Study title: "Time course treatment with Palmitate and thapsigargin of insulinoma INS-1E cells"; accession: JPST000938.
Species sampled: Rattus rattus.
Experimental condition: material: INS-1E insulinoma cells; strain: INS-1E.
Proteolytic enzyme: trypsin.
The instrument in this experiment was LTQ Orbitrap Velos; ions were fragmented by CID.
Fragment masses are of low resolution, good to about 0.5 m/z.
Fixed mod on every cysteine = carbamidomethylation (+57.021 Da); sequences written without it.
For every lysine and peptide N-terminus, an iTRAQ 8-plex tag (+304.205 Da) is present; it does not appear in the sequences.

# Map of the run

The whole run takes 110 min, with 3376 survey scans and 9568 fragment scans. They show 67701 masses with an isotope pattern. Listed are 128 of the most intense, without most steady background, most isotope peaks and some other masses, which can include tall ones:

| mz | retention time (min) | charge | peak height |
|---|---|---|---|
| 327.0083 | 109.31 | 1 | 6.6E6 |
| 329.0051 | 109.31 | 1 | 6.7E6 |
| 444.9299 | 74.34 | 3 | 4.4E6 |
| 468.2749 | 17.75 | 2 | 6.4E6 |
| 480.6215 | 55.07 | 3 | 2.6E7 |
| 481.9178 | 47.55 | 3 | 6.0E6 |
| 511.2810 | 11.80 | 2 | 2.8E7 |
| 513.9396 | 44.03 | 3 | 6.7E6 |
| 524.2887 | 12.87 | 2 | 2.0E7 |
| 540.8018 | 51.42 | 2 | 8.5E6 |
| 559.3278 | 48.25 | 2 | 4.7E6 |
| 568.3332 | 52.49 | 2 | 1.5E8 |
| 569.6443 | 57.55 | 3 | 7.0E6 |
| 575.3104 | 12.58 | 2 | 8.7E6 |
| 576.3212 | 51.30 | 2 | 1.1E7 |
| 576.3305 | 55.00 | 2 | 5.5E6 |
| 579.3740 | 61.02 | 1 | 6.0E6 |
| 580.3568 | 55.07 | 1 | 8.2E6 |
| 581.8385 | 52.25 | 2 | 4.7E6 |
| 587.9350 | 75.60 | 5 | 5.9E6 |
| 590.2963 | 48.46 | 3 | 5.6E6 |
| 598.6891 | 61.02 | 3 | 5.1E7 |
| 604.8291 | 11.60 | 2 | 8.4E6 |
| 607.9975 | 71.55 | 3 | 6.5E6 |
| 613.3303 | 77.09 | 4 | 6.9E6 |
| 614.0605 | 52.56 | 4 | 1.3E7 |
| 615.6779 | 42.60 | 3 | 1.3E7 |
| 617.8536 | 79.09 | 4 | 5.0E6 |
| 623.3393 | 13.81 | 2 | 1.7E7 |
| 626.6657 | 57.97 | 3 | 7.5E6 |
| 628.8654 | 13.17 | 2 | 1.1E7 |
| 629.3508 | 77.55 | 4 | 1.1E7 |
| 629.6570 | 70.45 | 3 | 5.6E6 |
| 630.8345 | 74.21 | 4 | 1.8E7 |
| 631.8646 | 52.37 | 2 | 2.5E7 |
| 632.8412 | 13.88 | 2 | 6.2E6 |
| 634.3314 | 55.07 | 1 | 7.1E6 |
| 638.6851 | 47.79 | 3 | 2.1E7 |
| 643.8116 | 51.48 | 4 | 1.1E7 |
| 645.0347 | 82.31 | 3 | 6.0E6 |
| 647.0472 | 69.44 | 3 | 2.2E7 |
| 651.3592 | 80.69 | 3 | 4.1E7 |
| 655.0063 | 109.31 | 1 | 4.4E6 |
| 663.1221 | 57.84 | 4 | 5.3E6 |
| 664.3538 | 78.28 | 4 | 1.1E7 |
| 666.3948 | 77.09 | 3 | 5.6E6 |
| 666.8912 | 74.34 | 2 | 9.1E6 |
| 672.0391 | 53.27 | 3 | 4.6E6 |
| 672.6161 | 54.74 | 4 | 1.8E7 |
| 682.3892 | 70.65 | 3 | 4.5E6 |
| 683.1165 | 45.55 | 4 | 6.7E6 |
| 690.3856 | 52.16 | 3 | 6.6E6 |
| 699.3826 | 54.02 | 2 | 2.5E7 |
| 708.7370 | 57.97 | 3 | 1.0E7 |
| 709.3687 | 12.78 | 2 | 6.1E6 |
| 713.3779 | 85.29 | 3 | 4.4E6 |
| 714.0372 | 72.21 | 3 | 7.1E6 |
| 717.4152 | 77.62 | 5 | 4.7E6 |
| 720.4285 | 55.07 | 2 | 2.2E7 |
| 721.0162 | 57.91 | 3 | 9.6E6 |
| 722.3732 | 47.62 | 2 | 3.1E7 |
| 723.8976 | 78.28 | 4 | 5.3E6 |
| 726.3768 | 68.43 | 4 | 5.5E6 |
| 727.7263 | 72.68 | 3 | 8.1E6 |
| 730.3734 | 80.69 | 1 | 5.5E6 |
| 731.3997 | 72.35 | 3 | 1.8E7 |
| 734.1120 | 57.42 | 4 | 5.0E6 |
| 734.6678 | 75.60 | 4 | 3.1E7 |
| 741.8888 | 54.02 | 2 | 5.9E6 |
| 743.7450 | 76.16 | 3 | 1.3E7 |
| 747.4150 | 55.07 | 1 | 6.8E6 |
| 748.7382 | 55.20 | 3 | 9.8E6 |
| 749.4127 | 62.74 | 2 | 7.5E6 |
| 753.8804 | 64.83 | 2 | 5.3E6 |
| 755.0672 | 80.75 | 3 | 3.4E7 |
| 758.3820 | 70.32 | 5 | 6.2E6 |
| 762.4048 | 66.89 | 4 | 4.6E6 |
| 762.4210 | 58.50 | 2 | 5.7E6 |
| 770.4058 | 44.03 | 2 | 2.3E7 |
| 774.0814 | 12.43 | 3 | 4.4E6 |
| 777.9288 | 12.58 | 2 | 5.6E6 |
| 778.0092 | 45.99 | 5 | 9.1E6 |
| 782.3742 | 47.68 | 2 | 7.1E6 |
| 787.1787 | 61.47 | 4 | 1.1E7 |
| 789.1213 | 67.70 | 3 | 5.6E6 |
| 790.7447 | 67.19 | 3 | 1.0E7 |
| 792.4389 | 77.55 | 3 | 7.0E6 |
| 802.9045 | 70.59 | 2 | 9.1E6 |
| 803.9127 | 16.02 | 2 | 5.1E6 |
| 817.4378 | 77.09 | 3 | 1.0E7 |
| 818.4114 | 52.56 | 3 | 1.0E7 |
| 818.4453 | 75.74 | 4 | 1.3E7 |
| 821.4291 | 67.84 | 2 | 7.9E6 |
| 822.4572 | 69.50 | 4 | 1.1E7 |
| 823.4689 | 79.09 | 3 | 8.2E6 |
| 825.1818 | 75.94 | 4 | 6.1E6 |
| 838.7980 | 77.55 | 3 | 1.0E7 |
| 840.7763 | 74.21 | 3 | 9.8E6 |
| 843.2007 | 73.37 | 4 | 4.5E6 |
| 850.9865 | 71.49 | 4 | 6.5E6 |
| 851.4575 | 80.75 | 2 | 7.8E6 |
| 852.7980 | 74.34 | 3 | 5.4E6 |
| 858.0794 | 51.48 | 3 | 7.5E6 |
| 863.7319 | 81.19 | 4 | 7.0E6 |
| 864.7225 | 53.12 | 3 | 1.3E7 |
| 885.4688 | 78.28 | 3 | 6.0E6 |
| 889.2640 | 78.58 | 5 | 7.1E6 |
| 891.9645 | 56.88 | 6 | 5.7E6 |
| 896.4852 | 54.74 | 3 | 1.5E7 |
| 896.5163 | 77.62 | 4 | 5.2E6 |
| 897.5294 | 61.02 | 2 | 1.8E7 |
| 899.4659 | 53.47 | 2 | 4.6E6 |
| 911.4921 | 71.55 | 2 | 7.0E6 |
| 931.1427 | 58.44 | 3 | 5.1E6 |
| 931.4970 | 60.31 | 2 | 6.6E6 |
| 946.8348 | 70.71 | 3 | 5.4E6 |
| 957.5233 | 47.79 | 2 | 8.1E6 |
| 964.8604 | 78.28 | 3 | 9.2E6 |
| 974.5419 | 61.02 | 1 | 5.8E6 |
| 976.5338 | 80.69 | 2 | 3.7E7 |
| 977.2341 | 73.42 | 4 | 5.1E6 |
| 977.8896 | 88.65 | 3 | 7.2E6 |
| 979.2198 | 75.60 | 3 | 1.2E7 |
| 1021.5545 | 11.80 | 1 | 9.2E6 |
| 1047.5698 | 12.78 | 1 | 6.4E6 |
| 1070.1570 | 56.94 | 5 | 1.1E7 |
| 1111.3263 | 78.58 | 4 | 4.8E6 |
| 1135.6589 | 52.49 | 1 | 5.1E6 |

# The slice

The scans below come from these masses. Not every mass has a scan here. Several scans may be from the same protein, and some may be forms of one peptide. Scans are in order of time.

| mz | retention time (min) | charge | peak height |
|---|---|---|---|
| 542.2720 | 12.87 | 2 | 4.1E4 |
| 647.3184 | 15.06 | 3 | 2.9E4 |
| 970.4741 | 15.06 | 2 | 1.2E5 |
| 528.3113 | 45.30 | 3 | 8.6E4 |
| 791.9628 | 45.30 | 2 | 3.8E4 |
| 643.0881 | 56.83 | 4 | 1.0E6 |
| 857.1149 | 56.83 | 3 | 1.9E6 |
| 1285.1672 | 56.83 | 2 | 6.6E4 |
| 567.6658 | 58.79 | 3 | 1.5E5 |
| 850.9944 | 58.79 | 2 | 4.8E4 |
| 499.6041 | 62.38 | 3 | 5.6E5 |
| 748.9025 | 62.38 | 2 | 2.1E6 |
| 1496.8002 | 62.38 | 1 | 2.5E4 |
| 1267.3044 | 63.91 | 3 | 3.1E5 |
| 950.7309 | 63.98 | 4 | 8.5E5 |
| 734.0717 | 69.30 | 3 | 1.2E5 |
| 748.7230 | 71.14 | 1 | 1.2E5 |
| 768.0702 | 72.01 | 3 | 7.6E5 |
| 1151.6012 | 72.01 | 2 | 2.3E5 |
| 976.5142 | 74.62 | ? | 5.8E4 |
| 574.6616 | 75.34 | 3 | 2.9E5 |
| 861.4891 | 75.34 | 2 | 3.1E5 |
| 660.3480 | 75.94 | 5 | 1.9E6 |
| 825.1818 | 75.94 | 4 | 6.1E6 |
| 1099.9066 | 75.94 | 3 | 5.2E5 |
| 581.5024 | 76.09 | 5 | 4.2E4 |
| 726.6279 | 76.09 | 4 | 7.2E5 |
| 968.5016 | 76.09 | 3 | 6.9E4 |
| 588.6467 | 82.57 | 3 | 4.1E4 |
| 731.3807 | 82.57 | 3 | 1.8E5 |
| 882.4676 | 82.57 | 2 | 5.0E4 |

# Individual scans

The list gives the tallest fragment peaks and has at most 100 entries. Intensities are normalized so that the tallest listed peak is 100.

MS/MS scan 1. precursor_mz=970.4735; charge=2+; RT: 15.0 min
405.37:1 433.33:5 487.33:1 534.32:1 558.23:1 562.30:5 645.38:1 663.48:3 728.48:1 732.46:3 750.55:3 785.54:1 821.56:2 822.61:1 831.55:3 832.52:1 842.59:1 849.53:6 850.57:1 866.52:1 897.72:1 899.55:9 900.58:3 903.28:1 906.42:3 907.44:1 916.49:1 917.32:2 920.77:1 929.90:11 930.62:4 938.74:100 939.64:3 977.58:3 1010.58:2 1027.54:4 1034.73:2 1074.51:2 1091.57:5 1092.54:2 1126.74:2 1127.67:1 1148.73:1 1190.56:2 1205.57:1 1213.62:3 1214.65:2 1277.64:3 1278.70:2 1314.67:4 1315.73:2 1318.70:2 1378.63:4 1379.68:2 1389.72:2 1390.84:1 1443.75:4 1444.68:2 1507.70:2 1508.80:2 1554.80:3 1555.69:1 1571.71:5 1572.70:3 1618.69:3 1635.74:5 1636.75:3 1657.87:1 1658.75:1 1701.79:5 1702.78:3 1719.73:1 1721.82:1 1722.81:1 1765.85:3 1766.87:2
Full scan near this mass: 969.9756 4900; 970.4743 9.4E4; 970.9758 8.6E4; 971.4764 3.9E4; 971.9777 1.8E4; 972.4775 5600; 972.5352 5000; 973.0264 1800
Assignments:
906.42 y9
1277.64 y13
1378.63 y14
1507.70 y15
433.33 b1
562.30 b2
663.48 b3
750.55 b4
977.58 b6
1318.70 b11
1765.85 b15
732.46 b4-H2O
831.55 b5-H2O
907.44 y9 M+1
1278.70 y13 M+1
1379.68 y14 M+1
1766.87 b15 M+1
Assignment: QETSVQGGGGLAM(ox)NDR, 0.99
Source protein: Inner nuclear membrane protein Man1 (Lemd3, A0A8I6GK62, Rattus norvegicus)

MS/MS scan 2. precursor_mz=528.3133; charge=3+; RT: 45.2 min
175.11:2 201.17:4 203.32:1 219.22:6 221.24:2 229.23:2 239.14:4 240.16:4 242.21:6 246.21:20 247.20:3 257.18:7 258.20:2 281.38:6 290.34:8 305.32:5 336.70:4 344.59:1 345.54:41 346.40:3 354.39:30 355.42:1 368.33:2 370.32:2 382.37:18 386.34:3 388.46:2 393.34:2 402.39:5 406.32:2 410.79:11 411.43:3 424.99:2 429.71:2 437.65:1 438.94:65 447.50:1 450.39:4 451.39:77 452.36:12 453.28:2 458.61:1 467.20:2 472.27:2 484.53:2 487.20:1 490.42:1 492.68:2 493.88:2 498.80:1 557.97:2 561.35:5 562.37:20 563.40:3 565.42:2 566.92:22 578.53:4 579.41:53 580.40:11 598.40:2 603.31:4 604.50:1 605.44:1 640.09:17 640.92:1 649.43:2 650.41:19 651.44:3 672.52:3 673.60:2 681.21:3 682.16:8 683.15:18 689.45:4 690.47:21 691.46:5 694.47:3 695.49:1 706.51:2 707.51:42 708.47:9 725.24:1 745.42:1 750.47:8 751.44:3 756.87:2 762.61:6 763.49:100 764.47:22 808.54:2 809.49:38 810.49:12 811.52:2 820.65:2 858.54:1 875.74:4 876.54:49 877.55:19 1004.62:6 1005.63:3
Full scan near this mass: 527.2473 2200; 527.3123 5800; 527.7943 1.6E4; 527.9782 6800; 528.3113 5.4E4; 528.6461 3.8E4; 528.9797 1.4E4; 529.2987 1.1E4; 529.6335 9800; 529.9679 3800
Assignments:
451.39 y1
579.41 y2
290.34 y2^2
707.51 y3
354.39 y3^2
410.79 y4^2
406.32 b1
650.41 b3
763.49 b4
382.37 b4^2
876.54 b5
438.94 b5^2
1004.62 b6
566.92 b7^2
562.37 y2-NH3
689.45 y3-H2O
690.47 y3-NH3
493.88 b6-H2O^2
452.36 y1 M+1
563.40 y2-NH3 M+1
580.40 y2 M+1
651.44 b3 M+1
691.46 y3-NH3 M+1
708.47 y3 M+1
764.47 b4 M+1
877.55 b5 M+1
1005.63 b6 M+1
Assignment: TDELIQQK, 0.99
Source protein: ATP-binding cassette subfamily C member 4 (Abcc4, F1M3J4, Rattus norvegicus)

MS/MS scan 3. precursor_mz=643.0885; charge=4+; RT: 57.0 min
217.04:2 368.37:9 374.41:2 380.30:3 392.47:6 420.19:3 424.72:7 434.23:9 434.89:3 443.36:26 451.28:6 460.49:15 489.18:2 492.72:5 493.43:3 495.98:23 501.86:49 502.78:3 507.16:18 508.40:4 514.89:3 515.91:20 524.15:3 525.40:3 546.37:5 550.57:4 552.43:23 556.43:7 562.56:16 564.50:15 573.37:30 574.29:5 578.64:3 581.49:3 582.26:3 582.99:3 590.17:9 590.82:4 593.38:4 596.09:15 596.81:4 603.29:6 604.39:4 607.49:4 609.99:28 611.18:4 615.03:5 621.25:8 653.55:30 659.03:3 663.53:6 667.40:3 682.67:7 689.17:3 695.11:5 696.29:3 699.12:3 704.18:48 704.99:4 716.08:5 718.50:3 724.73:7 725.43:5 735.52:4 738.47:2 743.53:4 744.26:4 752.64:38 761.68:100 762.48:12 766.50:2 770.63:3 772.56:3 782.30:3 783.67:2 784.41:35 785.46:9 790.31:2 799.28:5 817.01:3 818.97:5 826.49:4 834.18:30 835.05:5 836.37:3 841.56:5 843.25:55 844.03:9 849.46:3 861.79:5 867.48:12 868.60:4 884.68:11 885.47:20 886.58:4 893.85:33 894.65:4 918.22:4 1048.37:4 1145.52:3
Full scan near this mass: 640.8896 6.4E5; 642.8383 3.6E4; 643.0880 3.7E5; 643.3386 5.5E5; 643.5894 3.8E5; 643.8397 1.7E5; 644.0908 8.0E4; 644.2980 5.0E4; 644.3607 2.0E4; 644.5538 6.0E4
Assignments:
735.52 y3
368.37 y3^2
460.49 y5^2
495.98 y6^2
552.43 y7^2
609.99 y8^2
653.55 y9^2
704.18 y10^2
761.68 y11^2
843.25 y12^2
562.56 y12^3
893.85 y13^2
596.09 y13^3
507.16 b2
564.50 b3
621.25 b4
784.41 b5
885.47 b6
443.36 b6^2
752.64 y11-H2O^2
834.18 y12-H2O^2
884.68 y13-H2O^2
867.48 b6-H2O
785.46 b5 M+1
868.60 b6-H2O M+1
886.58 b6 M+1
Assignment: SDGGYTYDTSDLAAIKQR, 0.99
Source protein: Arginine--tRNA ligase, cytoplasmic (Rars1, P40329, Rattus norvegicus)

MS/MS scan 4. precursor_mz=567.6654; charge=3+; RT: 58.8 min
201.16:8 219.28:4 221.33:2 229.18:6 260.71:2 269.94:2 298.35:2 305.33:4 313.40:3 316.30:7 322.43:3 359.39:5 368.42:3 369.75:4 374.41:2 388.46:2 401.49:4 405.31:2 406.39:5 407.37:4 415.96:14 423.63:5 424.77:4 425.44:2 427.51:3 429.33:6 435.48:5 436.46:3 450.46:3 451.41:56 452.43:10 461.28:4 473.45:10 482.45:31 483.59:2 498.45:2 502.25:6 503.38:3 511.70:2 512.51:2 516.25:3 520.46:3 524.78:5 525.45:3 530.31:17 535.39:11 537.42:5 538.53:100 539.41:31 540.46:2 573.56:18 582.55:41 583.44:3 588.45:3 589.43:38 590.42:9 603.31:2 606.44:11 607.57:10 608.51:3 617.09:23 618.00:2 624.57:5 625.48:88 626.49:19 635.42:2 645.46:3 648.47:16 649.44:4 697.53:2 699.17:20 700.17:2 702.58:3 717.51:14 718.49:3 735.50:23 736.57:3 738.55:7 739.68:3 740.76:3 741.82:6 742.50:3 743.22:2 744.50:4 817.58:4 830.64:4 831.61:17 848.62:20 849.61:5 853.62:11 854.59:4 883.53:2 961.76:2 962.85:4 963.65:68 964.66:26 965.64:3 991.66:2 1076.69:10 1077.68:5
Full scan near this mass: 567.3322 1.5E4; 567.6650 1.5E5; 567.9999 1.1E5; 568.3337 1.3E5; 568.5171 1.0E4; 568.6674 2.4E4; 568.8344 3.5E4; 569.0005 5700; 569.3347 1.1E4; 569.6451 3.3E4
Assignments:
451.41 y1
538.53 y2
625.48 y3
738.55 y4
853.62 y5
406.39 b1
535.39 b2
735.50 b4
848.62 b5
963.65 b6
482.45 b6^2
1076.69 b7
582.55 b8^2
520.46 y2-H2O
717.51 b4-H2O
415.96 b5-H2O^2
473.45 b6-H2O^2
573.56 b8-H2O^2
617.09 b9-H2O^2
648.47 b3 or y9^2
452.43 y1 M+1
539.41 y2 M+1
626.49 y3 M+1
718.49 b4-H2O M+1
736.57 b4 M+1
739.68 y4 M+1
849.61 b5 M+1
854.59 y5 M+1
964.66 b6 M+1
1077.68 b7 M+1
Assignment: TELSIDISSK, 0.99
Source protein: Septin-9 (Septin9, Q9QZR6, Rattus norvegicus)

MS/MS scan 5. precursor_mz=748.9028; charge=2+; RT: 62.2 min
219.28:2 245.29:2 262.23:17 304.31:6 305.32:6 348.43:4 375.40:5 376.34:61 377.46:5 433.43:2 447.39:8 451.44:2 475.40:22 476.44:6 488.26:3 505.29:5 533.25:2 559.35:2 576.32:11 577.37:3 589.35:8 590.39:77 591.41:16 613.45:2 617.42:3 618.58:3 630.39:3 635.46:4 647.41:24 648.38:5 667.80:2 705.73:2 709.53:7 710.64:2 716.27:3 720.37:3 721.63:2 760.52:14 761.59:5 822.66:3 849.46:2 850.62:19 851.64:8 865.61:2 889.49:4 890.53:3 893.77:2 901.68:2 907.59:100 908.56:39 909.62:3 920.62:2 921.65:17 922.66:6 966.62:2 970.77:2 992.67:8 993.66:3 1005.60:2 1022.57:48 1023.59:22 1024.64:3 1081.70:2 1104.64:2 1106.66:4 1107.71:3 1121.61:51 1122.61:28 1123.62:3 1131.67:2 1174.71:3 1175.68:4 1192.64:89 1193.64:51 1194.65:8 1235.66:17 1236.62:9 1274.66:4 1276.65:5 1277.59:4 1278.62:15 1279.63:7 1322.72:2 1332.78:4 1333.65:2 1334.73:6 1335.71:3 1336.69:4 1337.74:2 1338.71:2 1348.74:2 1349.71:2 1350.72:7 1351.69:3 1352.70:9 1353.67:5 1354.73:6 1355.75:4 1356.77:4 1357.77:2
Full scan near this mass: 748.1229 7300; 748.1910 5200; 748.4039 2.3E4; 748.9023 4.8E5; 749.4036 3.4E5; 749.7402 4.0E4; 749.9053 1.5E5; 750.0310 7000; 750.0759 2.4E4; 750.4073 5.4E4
Assignments:
262.23 y2
505.29 y4
576.32 y5
647.41 y6
760.52 y7
907.59 y8
1022.57 y9
1121.61 y10
376.34 b1
475.40 b2
590.39 b3
850.62 b5
921.65 b6
992.67 b7
1106.66 b8
1235.66 b9
1322.72 b10
245.29 y2-NH3
488.26 y4-NH3
559.35 y5-NH3
630.39 y6-NH3
889.49 y8-H2O
1005.60 y9-NH3
1104.64 y10-NH3
348.43 a1
447.39 a2
709.53 a4
377.46 b1 M+1
476.44 b2 M+1
577.37 y5 M+1
591.41 b3 M+1
648.38 y6 M+1
761.59 y7 M+1
851.64 b5 M+1
908.56 y8 M+1
922.66 b6 M+1
993.66 b7 M+1
1023.59 y9 M+1
1107.71 b8 M+1
1122.61 y10 M+1
1236.62 b9 M+1
Assignment: AVDFLAANESR, 0.99
Source protein: Inner nuclear membrane protein Man1 (Lemd3, A0A8I6GK62, Rattus norvegicus)

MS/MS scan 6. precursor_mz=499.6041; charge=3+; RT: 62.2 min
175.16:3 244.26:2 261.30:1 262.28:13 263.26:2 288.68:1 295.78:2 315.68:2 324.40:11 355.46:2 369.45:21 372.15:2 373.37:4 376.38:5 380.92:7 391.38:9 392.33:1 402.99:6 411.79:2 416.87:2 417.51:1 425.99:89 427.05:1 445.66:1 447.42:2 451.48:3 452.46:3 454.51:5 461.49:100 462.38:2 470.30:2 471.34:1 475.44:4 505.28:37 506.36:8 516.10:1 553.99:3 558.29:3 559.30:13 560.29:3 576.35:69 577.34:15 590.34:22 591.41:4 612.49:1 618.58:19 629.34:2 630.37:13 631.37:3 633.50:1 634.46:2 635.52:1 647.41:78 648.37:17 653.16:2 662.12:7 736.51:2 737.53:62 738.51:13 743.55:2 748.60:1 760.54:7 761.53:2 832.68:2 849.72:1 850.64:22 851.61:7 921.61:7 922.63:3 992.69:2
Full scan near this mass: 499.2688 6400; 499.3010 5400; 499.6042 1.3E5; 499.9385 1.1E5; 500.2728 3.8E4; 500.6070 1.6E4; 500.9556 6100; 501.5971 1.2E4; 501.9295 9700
Same neutral mass as scan 5, in a different charge state and at about the same time. Shared peaks include scan 5's b5, b6, b7, y2, y4, y5, y6 and y7.
Assignments:
175.16 y1
262.28 y2
391.38 y3
505.28 y4
576.35 y5
647.41 y6
324.40 y6^2
760.54 y7
380.92 y7^2
454.51 y8^2
376.38 b1
475.44 b2
590.34 b3
737.53 b4
369.45 b4^2
850.64 b5
425.99 b5^2
921.61 b6
461.49 b6^2
992.69 b7
553.99 b8^2
618.58 b9^2
662.12 b10^2
373.37 y3-H2O
559.30 y5-NH3
629.34 y6-H2O
630.37 y6-NH3
416.87 b5-H2O^2
392.33 y3 M+1
506.36 y4 M+1
560.29 y5-NH3 M+1
577.34 y5 M+1
591.41 b3 M+1
631.37 y6-NH3 M+1
648.37 y6 M+1
738.51 b4 M+1
761.53 y7 M+1
851.61 b5 M+1
922.63 b6 M+1
Assignment: AVDFLAANESR, 0.99
Source protein: Inner nuclear membrane protein Man1 (Lemd3, A0A8I6GK62, Rattus norvegicus)

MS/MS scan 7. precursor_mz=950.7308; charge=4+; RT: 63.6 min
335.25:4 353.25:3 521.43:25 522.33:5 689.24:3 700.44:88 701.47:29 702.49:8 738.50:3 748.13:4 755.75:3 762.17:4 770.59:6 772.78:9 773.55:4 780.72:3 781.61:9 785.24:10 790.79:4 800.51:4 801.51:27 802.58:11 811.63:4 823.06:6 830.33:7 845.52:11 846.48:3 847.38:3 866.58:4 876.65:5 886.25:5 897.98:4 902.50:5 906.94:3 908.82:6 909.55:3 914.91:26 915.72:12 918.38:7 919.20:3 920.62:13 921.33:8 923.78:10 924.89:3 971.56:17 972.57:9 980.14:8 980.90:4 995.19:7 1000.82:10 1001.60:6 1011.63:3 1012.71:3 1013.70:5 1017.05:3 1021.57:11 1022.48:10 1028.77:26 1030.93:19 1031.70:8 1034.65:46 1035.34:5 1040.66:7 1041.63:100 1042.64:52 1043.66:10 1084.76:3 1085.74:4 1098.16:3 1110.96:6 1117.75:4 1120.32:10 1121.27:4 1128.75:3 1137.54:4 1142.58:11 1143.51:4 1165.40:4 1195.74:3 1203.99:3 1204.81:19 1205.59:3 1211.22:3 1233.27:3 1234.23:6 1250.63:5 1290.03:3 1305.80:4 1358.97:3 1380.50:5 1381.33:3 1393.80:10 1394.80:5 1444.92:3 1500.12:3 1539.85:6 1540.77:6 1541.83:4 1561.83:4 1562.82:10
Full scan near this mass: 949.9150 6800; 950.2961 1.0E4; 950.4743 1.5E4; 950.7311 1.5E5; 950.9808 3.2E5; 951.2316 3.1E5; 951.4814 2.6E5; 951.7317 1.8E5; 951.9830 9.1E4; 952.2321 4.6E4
Assignments:
700.44 y6
801.51 y7
971.56 y9
1084.76 y10
1120.32 y22^2
845.52 b6
1041.63 b8
521.43 b8^2
1393.80 b12
1561.83 b14
781.61 b14^2
701.47 y6 M+1
802.58 y7 M+1
846.48 b6 M+1
972.57 y9 M+1
1042.64 b8 M+1
1394.80 b12 M+1
Assignment: GAM(ox)PPAPVPPGTPAPPGPAAM(diox)MPDGTLGLTPPTTER, 0.15; alternatively GAM(ox)PPAPVPPGTPAPPGPAAMM(diox)PDGTLGLTPPTTER, 0.10
The fragments leave the site open.
Source protein: Non-POU domain-containing octamer-binding protein (Nono, Q5FVM4, Rattus norvegicus), if the peptide is right

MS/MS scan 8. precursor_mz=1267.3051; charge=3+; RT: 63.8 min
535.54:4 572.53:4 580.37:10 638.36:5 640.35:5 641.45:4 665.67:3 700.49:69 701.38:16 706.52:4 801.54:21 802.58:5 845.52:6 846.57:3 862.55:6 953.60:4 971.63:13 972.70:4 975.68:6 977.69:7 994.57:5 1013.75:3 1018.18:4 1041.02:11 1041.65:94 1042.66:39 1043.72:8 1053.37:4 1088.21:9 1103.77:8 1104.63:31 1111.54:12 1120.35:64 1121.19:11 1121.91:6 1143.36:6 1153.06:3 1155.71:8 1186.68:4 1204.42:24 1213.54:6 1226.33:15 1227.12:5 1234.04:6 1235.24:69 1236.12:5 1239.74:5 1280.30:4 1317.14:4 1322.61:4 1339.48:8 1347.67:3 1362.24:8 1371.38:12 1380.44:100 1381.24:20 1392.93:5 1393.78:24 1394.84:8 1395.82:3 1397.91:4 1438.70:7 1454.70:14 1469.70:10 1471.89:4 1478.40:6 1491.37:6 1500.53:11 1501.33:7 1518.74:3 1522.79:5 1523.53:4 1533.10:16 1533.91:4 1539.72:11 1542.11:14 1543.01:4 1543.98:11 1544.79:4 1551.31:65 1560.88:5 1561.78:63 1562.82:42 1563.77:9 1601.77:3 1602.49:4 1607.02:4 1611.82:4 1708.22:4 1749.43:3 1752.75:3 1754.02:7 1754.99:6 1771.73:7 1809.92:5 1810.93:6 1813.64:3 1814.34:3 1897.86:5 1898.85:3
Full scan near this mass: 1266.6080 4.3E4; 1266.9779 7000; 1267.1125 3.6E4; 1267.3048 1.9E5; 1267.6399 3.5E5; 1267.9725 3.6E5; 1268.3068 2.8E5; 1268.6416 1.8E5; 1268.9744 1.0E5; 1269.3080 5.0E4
Assignments:
700.49 y6
801.54 y7
971.63 y9
1454.70 y14
994.57 y19^2
1120.35 y22^2
1155.71 y23^2
1204.42 y24^2
1380.44 y28^2
1478.40 y30^2
580.37 b3
845.52 b6
1041.65 b8
1393.78 b12
1561.78 b14
1500.53 b29^2
1813.64 b35^2
953.60 y9-H2O
1371.38 y28-H2O^2
1543.98 b14-H2O
1542.11 b30-H2O^2
1469.70 y30-H2O^2 or y30-NH3^2
701.38 y6 M+1
802.58 y7 M+1
846.57 b6 M+1
972.70 y9 M+1
1042.66 b8 M+1
1394.84 b12 M+1
1544.79 b14-H2O M+1
1562.82 b14 M+1
Assignment: GAM(ox)PPAPVPPGTPAPPGPAAM(diox)MPDGTLGLTPPTTER, 0.15; alternatively GAM(ox)PPAPVPPGTPAPPGPAAMM(diox)PDGTLGLTPPTTER, 0.15
The fragments leave the site open.
Source protein: Non-POU domain-containing octamer-binding protein (Nono, Q5FVM4, Rattus norvegicus), if the peptide is right

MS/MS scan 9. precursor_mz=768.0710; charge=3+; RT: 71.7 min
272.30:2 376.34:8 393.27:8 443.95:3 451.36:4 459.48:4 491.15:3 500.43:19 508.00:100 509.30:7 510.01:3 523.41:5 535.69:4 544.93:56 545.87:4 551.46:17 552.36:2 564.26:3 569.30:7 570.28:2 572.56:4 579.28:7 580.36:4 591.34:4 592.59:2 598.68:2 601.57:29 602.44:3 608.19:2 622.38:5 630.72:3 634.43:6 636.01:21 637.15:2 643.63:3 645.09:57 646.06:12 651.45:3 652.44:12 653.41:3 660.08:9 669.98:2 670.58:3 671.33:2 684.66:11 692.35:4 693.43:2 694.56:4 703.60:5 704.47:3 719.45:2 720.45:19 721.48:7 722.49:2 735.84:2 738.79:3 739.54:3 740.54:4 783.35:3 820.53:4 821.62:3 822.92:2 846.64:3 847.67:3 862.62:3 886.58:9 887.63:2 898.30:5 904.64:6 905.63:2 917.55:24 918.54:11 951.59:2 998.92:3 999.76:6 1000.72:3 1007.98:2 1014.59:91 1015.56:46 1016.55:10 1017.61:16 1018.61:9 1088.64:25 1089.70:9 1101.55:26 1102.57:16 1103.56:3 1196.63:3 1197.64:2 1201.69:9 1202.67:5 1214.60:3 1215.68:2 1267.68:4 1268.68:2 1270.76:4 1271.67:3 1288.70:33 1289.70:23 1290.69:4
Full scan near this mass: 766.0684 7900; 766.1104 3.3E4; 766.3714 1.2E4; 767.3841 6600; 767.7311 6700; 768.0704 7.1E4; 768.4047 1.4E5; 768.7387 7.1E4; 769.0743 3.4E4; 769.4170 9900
Assignments:
393.27 y2
579.28 y4
692.35 y5
820.53 y7
917.55 y8
1014.59 y9
508.00 y9^2
1101.55 y10
551.46 y10^2
1214.60 y11
376.34 b1
591.34 b3
720.45 b4
904.64 b6
1017.61 b7
1088.64 b8
544.93 b8^2
1201.69 b9
601.57 b9^2
1288.70 b10
645.09 b10^2
886.58 b6-H2O
1270.76 b10-H2O
636.01 b10-H2O^2
684.66 b11-H2O^2
580.36 y4 M+1
721.48 b4 M+1
821.62 y7 M+1
887.63 b6-H2O M+1
905.63 b6 M+1
918.54 y8 M+1
1015.56 y9 M+1
1018.61 b7 M+1
1089.70 b8 M+1
1102.57 y10 M+1
1202.67 b9 M+1
1215.68 y11 M+1
1271.67 b10-H2O M+1
1289.70 b10 M+1
Assignment: ASQEPSIALSPPAGLADW(diox)R, 0.85
Source protein: Acyl-coenzyme A diphosphatase NUDT19 (Nudt19, Q6AYD9, Rattus norvegicus)

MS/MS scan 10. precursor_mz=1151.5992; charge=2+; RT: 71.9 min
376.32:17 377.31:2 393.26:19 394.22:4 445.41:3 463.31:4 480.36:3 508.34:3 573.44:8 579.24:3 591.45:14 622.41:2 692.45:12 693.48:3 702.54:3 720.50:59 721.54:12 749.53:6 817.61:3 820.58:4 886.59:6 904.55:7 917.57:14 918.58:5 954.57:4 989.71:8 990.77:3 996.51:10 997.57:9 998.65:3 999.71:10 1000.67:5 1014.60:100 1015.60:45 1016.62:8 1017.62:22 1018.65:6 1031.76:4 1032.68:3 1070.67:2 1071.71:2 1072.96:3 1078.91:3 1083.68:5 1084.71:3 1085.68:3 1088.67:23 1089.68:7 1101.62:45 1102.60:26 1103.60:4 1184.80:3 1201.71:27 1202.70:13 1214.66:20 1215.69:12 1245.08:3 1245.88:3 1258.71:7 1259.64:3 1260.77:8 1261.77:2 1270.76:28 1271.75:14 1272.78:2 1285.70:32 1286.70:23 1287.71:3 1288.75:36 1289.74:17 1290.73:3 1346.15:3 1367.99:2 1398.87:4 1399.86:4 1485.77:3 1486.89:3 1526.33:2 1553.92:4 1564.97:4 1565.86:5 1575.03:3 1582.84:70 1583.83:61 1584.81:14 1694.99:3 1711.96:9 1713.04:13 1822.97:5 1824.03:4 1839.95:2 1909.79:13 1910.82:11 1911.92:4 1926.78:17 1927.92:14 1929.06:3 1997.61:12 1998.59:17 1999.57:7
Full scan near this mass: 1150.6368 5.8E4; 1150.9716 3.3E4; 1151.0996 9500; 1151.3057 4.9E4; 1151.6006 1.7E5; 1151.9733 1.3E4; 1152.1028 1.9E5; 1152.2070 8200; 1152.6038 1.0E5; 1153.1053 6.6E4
Same neutral mass as scan 9, in a different charge state and at about the same time. The peaks in common include scan 9's y2, y4, y5, y7, y8, y9, y10 and y11.
Assignments:
393.26 y2
508.34 y3
579.24 y4
692.45 y5
749.53 y6
820.58 y7
917.57 y8
1014.60 y9
1101.62 y10
1214.66 y11
1285.70 y12
1398.87 y13
1485.77 y14
1582.84 y15
1711.96 y16
1839.95 y17
376.32 b1
463.31 b2
591.45 b3
720.50 b4
817.61 b5
904.55 b6
1017.62 b7
1088.67 b8
1201.71 b9
1288.75 b10
1553.92 b13
996.51 y9-H2O
1083.68 y10-H2O
1564.97 y15-H2O
1565.86 y15-NH3
1694.99 y16-NH3
1822.97 y17-NH3
445.41 b2-H2O
573.44 b3-H2O
702.54 b4-H2O
886.59 b6-H2O
999.71 b7-H2O
1070.67 b8-H2O
1071.71 b8-NH3
1184.80 b9-NH3
1270.76 b10-H2O
989.71 a7
1260.77 a10
377.31 b1 M+1
394.22 y2 M+1
693.48 y5 M+1
721.54 b4 M+1
918.58 y8 M+1
1015.60 y9 M+1
1018.65 b7 M+1
1084.71 y10-H2O M+1
1089.68 b8 M+1
1102.60 y10 M+1
1202.70 b9 M+1
1215.69 y11 M+1
1286.70 y12 M+1
1289.74 b10 M+1
1399.86 y13 M+1
1486.89 y14 M+1
1583.83 y15 M+1
1824.03 y17-NH3 M+1
Assignment: ASQEPSIALSPPAGLADW(diox)R, 0.90
Source protein: Acyl-coenzyme A diphosphatase NUDT19 (Nudt19, Q6AYD9, Rattus norvegicus)

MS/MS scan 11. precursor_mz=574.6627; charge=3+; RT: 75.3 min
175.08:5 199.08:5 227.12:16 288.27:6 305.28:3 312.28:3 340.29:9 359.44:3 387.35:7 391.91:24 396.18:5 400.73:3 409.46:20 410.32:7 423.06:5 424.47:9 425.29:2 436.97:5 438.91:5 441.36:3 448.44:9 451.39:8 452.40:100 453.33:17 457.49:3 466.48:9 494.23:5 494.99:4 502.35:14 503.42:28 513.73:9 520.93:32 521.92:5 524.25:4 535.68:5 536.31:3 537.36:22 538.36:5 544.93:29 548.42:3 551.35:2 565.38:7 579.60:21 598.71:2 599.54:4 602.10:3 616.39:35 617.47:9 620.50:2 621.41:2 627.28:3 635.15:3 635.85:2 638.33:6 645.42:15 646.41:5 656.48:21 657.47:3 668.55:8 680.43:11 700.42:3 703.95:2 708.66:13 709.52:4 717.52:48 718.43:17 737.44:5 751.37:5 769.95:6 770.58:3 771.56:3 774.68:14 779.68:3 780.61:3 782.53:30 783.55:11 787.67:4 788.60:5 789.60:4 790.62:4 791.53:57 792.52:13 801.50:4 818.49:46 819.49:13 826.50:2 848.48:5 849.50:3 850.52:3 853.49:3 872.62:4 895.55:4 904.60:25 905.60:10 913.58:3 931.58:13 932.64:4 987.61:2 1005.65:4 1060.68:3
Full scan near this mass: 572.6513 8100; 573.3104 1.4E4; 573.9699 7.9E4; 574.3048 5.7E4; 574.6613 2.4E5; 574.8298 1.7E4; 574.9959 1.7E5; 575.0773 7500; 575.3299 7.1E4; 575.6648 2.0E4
Assignments:
175.08 y1
288.27 y2
387.35 y3
502.35 y4
616.39 y5
717.52 y6
818.49 y7
931.58 y8
466.48 y8^2
1060.68 y9
579.60 y10^2
452.40 b1
565.38 b2
791.53 b4
904.60 b5
1005.65 b6
503.42 b6^2
774.68 b11^2
544.93 b7-H2O^2
537.36 a2
453.33 b1 M+1
617.47 y5 M+1
718.43 y6 M+1
792.52 b4 M+1
819.49 y7 M+1
905.60 b5 M+1
932.64 y8 M+1
Assignment: FIPEITTNDVLR, 0.99
Source protein: L-2-hydroxyglutarate dehydrogenase, mitochondrial (L2hgdh, D3ZVS2, Rattus norvegicus)

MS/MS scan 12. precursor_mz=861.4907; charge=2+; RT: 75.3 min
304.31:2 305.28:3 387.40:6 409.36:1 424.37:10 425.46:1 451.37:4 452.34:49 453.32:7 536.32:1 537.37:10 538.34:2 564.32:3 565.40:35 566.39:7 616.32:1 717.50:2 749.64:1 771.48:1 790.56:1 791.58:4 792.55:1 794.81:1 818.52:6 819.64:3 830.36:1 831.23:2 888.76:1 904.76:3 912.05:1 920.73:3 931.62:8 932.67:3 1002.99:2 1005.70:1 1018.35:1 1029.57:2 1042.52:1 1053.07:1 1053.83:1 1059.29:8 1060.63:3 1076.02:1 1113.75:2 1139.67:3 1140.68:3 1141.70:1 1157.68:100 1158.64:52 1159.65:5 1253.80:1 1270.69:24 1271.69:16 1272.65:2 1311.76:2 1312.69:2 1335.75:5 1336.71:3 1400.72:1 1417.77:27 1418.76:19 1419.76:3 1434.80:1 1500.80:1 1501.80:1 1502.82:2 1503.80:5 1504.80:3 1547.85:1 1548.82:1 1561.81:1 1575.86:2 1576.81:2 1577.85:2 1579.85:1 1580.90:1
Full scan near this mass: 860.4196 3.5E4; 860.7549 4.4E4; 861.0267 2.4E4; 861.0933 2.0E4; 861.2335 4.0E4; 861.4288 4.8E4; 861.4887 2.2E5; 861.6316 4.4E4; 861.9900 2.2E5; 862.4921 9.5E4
The same neutral mass as scan 11, at another charge and at about the same time. Recurring here: that scan's b2, b4, b5, b6, y3, y7, y8 and y9.
Assignments:
387.40 y3
818.52 y7
931.62 y8
1060.63 y9
1157.68 y10
1270.69 y11
452.34 b1
565.40 b2
791.58 b4
904.76 b5
1005.70 b6
1335.75 b9
1139.67 y10-H2O
1140.68 y10-NH3
1417.77 b10-NH3
424.37 a1
537.37 a2
453.32 b1 M+1
566.39 b2 M+1
792.55 b4 M+1
819.64 y7 M+1
932.67 y8 M+1
1141.70 y10-NH3 M+1
1158.64 y10 M+1
1271.69 y11 M+1
1336.71 b9 M+1
1418.76 b10-NH3 M+1
Assignment: FIPEITTNDVLR, 0.99
Source protein: L-2-hydroxyglutarate dehydrogenase, mitochondrial (L2hgdh, D3ZVS2, Rattus norvegicus)

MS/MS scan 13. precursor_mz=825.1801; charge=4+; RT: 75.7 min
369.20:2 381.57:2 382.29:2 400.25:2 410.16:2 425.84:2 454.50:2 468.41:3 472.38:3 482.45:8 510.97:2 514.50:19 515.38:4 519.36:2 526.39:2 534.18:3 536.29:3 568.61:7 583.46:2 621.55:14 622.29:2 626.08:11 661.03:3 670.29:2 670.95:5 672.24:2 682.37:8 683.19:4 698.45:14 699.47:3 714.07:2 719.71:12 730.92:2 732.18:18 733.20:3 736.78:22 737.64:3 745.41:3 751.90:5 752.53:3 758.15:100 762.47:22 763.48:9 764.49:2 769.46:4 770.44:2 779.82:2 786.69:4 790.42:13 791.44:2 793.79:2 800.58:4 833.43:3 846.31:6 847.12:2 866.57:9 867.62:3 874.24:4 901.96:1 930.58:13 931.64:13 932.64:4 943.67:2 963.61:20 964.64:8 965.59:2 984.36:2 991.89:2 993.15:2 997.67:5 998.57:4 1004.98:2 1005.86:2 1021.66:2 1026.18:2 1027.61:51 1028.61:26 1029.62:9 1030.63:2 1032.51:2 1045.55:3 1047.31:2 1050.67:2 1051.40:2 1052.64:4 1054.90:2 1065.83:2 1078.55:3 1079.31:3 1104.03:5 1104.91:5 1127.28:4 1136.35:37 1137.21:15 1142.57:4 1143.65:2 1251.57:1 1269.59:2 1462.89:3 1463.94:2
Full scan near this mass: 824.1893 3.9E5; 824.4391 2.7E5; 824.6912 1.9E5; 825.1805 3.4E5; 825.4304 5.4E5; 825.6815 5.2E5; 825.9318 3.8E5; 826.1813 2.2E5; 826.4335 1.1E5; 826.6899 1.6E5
Assignments:
536.29 y4
762.47 y6
833.43 y7
930.58 y8
1027.61 y9
514.50 y9^2
1142.57 y10
626.08 b6^2
1462.89 b8
732.18 b8^2
931.64 b11^2
621.55 b11^3
719.71 b13^3
1136.35 b14^2
758.15 b14^3
790.42 b15^3
745.41 y6-NH3
763.48 y6 M+1
1028.61 y9 M+1
1143.65 y10 M+1
1463.94 b8 M+1
Assignment: KLGIDDLVHFDFM(ox)DPPAPETLM(ox)R, 0.99
Source protein: RNA helicase (Dhx15, D3ZD97, Rattus norvegicus)

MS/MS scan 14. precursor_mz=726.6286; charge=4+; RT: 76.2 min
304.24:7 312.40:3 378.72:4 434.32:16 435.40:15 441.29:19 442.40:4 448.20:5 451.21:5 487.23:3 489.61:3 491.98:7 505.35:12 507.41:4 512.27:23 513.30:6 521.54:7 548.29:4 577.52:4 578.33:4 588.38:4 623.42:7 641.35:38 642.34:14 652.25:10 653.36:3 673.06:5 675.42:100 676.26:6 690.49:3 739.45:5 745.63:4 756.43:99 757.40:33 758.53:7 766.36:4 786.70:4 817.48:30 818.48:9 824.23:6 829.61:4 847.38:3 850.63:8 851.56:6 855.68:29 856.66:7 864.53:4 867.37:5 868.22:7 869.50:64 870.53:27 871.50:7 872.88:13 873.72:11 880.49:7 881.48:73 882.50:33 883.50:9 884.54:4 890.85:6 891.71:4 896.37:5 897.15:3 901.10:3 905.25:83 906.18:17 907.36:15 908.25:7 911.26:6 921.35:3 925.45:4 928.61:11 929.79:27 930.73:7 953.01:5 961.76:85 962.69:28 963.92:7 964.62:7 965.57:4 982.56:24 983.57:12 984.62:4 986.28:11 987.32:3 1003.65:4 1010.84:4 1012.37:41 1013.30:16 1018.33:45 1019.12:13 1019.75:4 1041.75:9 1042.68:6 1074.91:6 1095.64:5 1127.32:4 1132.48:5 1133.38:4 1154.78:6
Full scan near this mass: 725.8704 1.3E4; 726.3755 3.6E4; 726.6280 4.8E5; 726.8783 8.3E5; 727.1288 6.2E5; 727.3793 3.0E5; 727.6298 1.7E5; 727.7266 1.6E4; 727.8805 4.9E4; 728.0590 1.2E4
Assignments:
304.24 y2
441.29 y3
512.27 y4
641.35 y5
756.43 y6
869.50 y7
982.56 y8
1095.64 y9
850.63 y14^2
1012.37 y17^2
675.42 y17^3
434.32 b1
505.35 b2
652.25 b3
766.36 b4
881.48 b5
855.68 b12^2
905.25 b13^2
961.76 b14^2
1018.33 b15^2
442.40 y3 M+1
513.30 y4 M+1
642.34 y5 M+1
653.36 b3 M+1
757.40 y6 M+1
870.53 y7 M+1
882.50 b5 M+1
983.57 y8 M+1
Assignment: EAM(ox)NDPLLERYGVIILDEAHER, 0.99
Source protein: RNA helicase (Dhx15, D3ZD97, Rattus norvegicus)

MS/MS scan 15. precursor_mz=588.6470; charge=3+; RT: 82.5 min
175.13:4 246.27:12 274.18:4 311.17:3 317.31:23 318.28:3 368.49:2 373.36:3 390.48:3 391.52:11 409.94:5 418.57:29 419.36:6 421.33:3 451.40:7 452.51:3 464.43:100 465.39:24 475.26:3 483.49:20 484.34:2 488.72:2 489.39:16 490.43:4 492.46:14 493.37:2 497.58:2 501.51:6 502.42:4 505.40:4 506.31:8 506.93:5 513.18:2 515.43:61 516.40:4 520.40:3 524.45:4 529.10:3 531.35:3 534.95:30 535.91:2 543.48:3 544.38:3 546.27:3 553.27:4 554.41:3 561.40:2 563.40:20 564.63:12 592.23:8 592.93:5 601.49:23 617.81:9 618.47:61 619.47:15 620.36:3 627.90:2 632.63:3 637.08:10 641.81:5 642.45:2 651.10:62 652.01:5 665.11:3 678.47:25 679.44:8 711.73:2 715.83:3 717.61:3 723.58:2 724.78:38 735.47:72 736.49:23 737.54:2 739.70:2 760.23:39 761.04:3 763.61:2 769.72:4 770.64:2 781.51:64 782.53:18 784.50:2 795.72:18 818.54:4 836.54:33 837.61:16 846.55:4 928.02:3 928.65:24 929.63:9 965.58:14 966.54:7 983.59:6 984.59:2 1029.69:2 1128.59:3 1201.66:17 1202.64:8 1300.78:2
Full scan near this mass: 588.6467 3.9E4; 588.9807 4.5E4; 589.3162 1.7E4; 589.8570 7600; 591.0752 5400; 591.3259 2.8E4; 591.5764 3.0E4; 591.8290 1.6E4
Assignments:
175.13 y1
246.27 y2
317.31 y3
464.43 y4
563.40 y5
678.47 y6
735.47 y7
368.49 y7^2
836.54 y8
983.59 y9
492.46 y9^2
489.39 b2
618.47 b3
781.51 b4
391.52 b4^2
928.65 b5
1029.69 b6
515.43 b6^2
1201.66 b8
601.49 b8^2
1300.78 b9
651.10 b9^2
724.78 b10^2
760.23 b11^2
795.72 b12^2
818.54 y8-H2O
965.58 y9-H2O
483.49 y9-H2O^2
506.31 b6-H2O^2
534.95 b7-H2O^2
390.48 a1
418.57 y8^2 or b1
465.39 y4 M+1
490.43 b2 M+1
619.47 b3 M+1
679.44 y6 M+1
736.49 y7 M+1
782.53 b4 M+1
837.61 y8 M+1
929.63 b5 M+1
984.59 y9 M+1
1202.64 b8 M+1
Assignment: LAEYFTGDVFAAR, 0.99
Source protein: Exportin-6 (Xpo6, A6I931, Rattus norvegicus)

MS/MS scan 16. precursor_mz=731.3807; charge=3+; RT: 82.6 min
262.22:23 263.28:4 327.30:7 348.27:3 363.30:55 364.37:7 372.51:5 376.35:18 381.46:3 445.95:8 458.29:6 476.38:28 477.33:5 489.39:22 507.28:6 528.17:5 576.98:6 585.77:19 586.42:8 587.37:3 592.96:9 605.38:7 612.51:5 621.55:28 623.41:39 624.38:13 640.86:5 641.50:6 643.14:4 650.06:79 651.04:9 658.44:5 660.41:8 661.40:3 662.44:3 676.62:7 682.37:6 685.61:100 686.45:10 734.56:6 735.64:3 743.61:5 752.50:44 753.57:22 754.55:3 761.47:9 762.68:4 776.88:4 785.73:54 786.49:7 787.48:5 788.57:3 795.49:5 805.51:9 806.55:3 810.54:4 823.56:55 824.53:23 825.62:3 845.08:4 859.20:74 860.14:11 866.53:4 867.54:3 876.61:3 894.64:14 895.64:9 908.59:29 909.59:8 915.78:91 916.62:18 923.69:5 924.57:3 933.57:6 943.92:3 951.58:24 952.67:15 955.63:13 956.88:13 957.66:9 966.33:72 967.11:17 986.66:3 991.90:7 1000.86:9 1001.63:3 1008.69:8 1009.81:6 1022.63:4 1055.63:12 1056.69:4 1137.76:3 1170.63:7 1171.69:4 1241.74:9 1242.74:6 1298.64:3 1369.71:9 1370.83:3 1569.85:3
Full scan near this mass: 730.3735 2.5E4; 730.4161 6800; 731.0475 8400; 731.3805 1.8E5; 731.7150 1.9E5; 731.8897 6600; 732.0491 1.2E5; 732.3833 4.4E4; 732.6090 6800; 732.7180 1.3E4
Assignments:
262.22 y2
363.30 y3
476.38 y4
623.41 y5
752.50 y6
823.56 y7
894.64 y8
951.58 y9
1022.63 y10
1137.76 y11
643.14 y12^2
376.35 b1
489.39 b2
660.41 b4
761.47 b5
908.59 b6
1055.63 b7
1170.63 b8
1241.74 b9
621.55 b9^2
650.06 b10^2
1369.71 b11
685.61 b11^2
1569.85 b13
785.73 b13^2
859.20 b14^2
915.78 b15^2
966.33 b16^2
605.38 y5-H2O
734.56 y6-H2O
805.51 y7-H2O
876.61 y8-H2O
933.57 y9-H2O
743.61 b5-H2O
1000.86 b17-H2O^2
348.27 a1
364.37 y3 M+1
477.33 y4 M+1
624.38 y5 M+1
661.40 b4 M+1
735.64 y6-H2O M+1
753.57 y6 M+1
824.53 y7 M+1
895.64 y8 M+1
909.59 b6 M+1
952.67 y9 M+1
1056.69 b7 M+1
1171.69 b8 M+1
1242.74 b9 M+1
1370.83 b11 M+1
Assignment: AIGNTFFDAGAAEFLTSR, 0.99
Source protein: Pyridine nucleotide-disulfide oxidoreductase domain-containing protein 1 (Pyroxd1, Q68FS6, Rattus norvegicus)

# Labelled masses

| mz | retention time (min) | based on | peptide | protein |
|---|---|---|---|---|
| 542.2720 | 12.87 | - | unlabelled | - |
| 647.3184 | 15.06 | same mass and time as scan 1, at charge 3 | QETSVQGGGGLAM(ox)NDR | Lemd3 |
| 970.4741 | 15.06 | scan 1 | QETSVQGGGGLAM(ox)NDR | Lemd3 |
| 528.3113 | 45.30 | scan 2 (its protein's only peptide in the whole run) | TDELIQQK | Abcc4 (rests on one peptide) |
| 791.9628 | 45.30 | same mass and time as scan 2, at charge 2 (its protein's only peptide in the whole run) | TDELIQQK | Abcc4 (rests on one peptide) |
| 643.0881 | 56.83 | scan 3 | SDGGYTYDTSDLAAIKQR | Rars1 |
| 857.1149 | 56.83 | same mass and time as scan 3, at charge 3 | SDGGYTYDTSDLAAIKQR | Rars1 |
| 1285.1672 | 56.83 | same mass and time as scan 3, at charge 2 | SDGGYTYDTSDLAAIKQR | Rars1 |
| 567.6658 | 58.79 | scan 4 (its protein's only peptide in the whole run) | TELSIDISSK | Septin9 (rests on one peptide) |
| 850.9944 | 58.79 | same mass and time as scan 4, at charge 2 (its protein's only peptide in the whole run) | TELSIDISSK | Septin9 (rests on one peptide) |
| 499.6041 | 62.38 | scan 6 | AVDFLAANESR | Lemd3 |
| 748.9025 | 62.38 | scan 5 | AVDFLAANESR | Lemd3 |
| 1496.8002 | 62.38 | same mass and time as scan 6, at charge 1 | AVDFLAANESR | Lemd3 |
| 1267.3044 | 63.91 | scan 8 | GAM(ox)PPAPVPPGTPAPPGPAAM(diox)MPDGTLGLTPPTTER (only a guess) | Nono, if the peptide is right |
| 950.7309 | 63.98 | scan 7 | GAM(ox)PPAPVPPGTPAPPGPAAM(diox)MPDGTLGLTPPTTER (only a guess) | Nono, if the peptide is right |
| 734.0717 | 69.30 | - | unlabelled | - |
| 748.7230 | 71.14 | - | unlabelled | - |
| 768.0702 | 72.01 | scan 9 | ASQEPSIALSPPAGLADW(diox)R | Nudt19 |
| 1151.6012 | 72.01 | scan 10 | ASQEPSIALSPPAGLADW(diox)R | Nudt19 |
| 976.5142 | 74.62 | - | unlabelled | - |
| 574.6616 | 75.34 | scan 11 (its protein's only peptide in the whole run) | FIPEITTNDVLR | L2hgdh (rests on one peptide) |
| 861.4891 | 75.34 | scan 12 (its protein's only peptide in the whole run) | FIPEITTNDVLR | L2hgdh (rests on one peptide) |
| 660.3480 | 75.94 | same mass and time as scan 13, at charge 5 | KLGIDDLVHFDFM(ox)DPPAPETLM(ox)R | Dhx15 |
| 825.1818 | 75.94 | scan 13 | KLGIDDLVHFDFM(ox)DPPAPETLM(ox)R | Dhx15 |
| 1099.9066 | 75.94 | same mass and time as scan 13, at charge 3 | KLGIDDLVHFDFM(ox)DPPAPETLM(ox)R | Dhx15 |
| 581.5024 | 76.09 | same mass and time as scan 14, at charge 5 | EAM(ox)NDPLLERYGVIILDEAHER | Dhx15 |
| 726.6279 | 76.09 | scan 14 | EAM(ox)NDPLLERYGVIILDEAHER | Dhx15 |
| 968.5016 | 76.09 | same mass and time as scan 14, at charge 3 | EAM(ox)NDPLLERYGVIILDEAHER | Dhx15 |
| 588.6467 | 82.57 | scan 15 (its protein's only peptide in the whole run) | LAEYFTGDVFAAR | Xpo6 (rests on one peptide) |
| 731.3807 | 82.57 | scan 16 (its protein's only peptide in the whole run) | AIGNTFFDAGAAEFLTSR | Pyroxd1 (rests on one peptide) |
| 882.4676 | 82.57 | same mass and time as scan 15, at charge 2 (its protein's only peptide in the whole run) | LAEYFTGDVFAAR | Xpo6 (rests on one peptide) |

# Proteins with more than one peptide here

- Scans 1, 5 and 6: 2 peptides of Inner nuclear membrane protein Man1 (Lemd3, A0A8I6GK62, Rattus norvegicus). These scans cover residues 308-323 and 722-732 of its 914 residues.
- Scans 13 and 14: 2 peptides of RNA helicase (Dhx15, D3ZD97, Rattus norvegicus). These scans cover residues 245-266 and 517-539 of its 796 residues.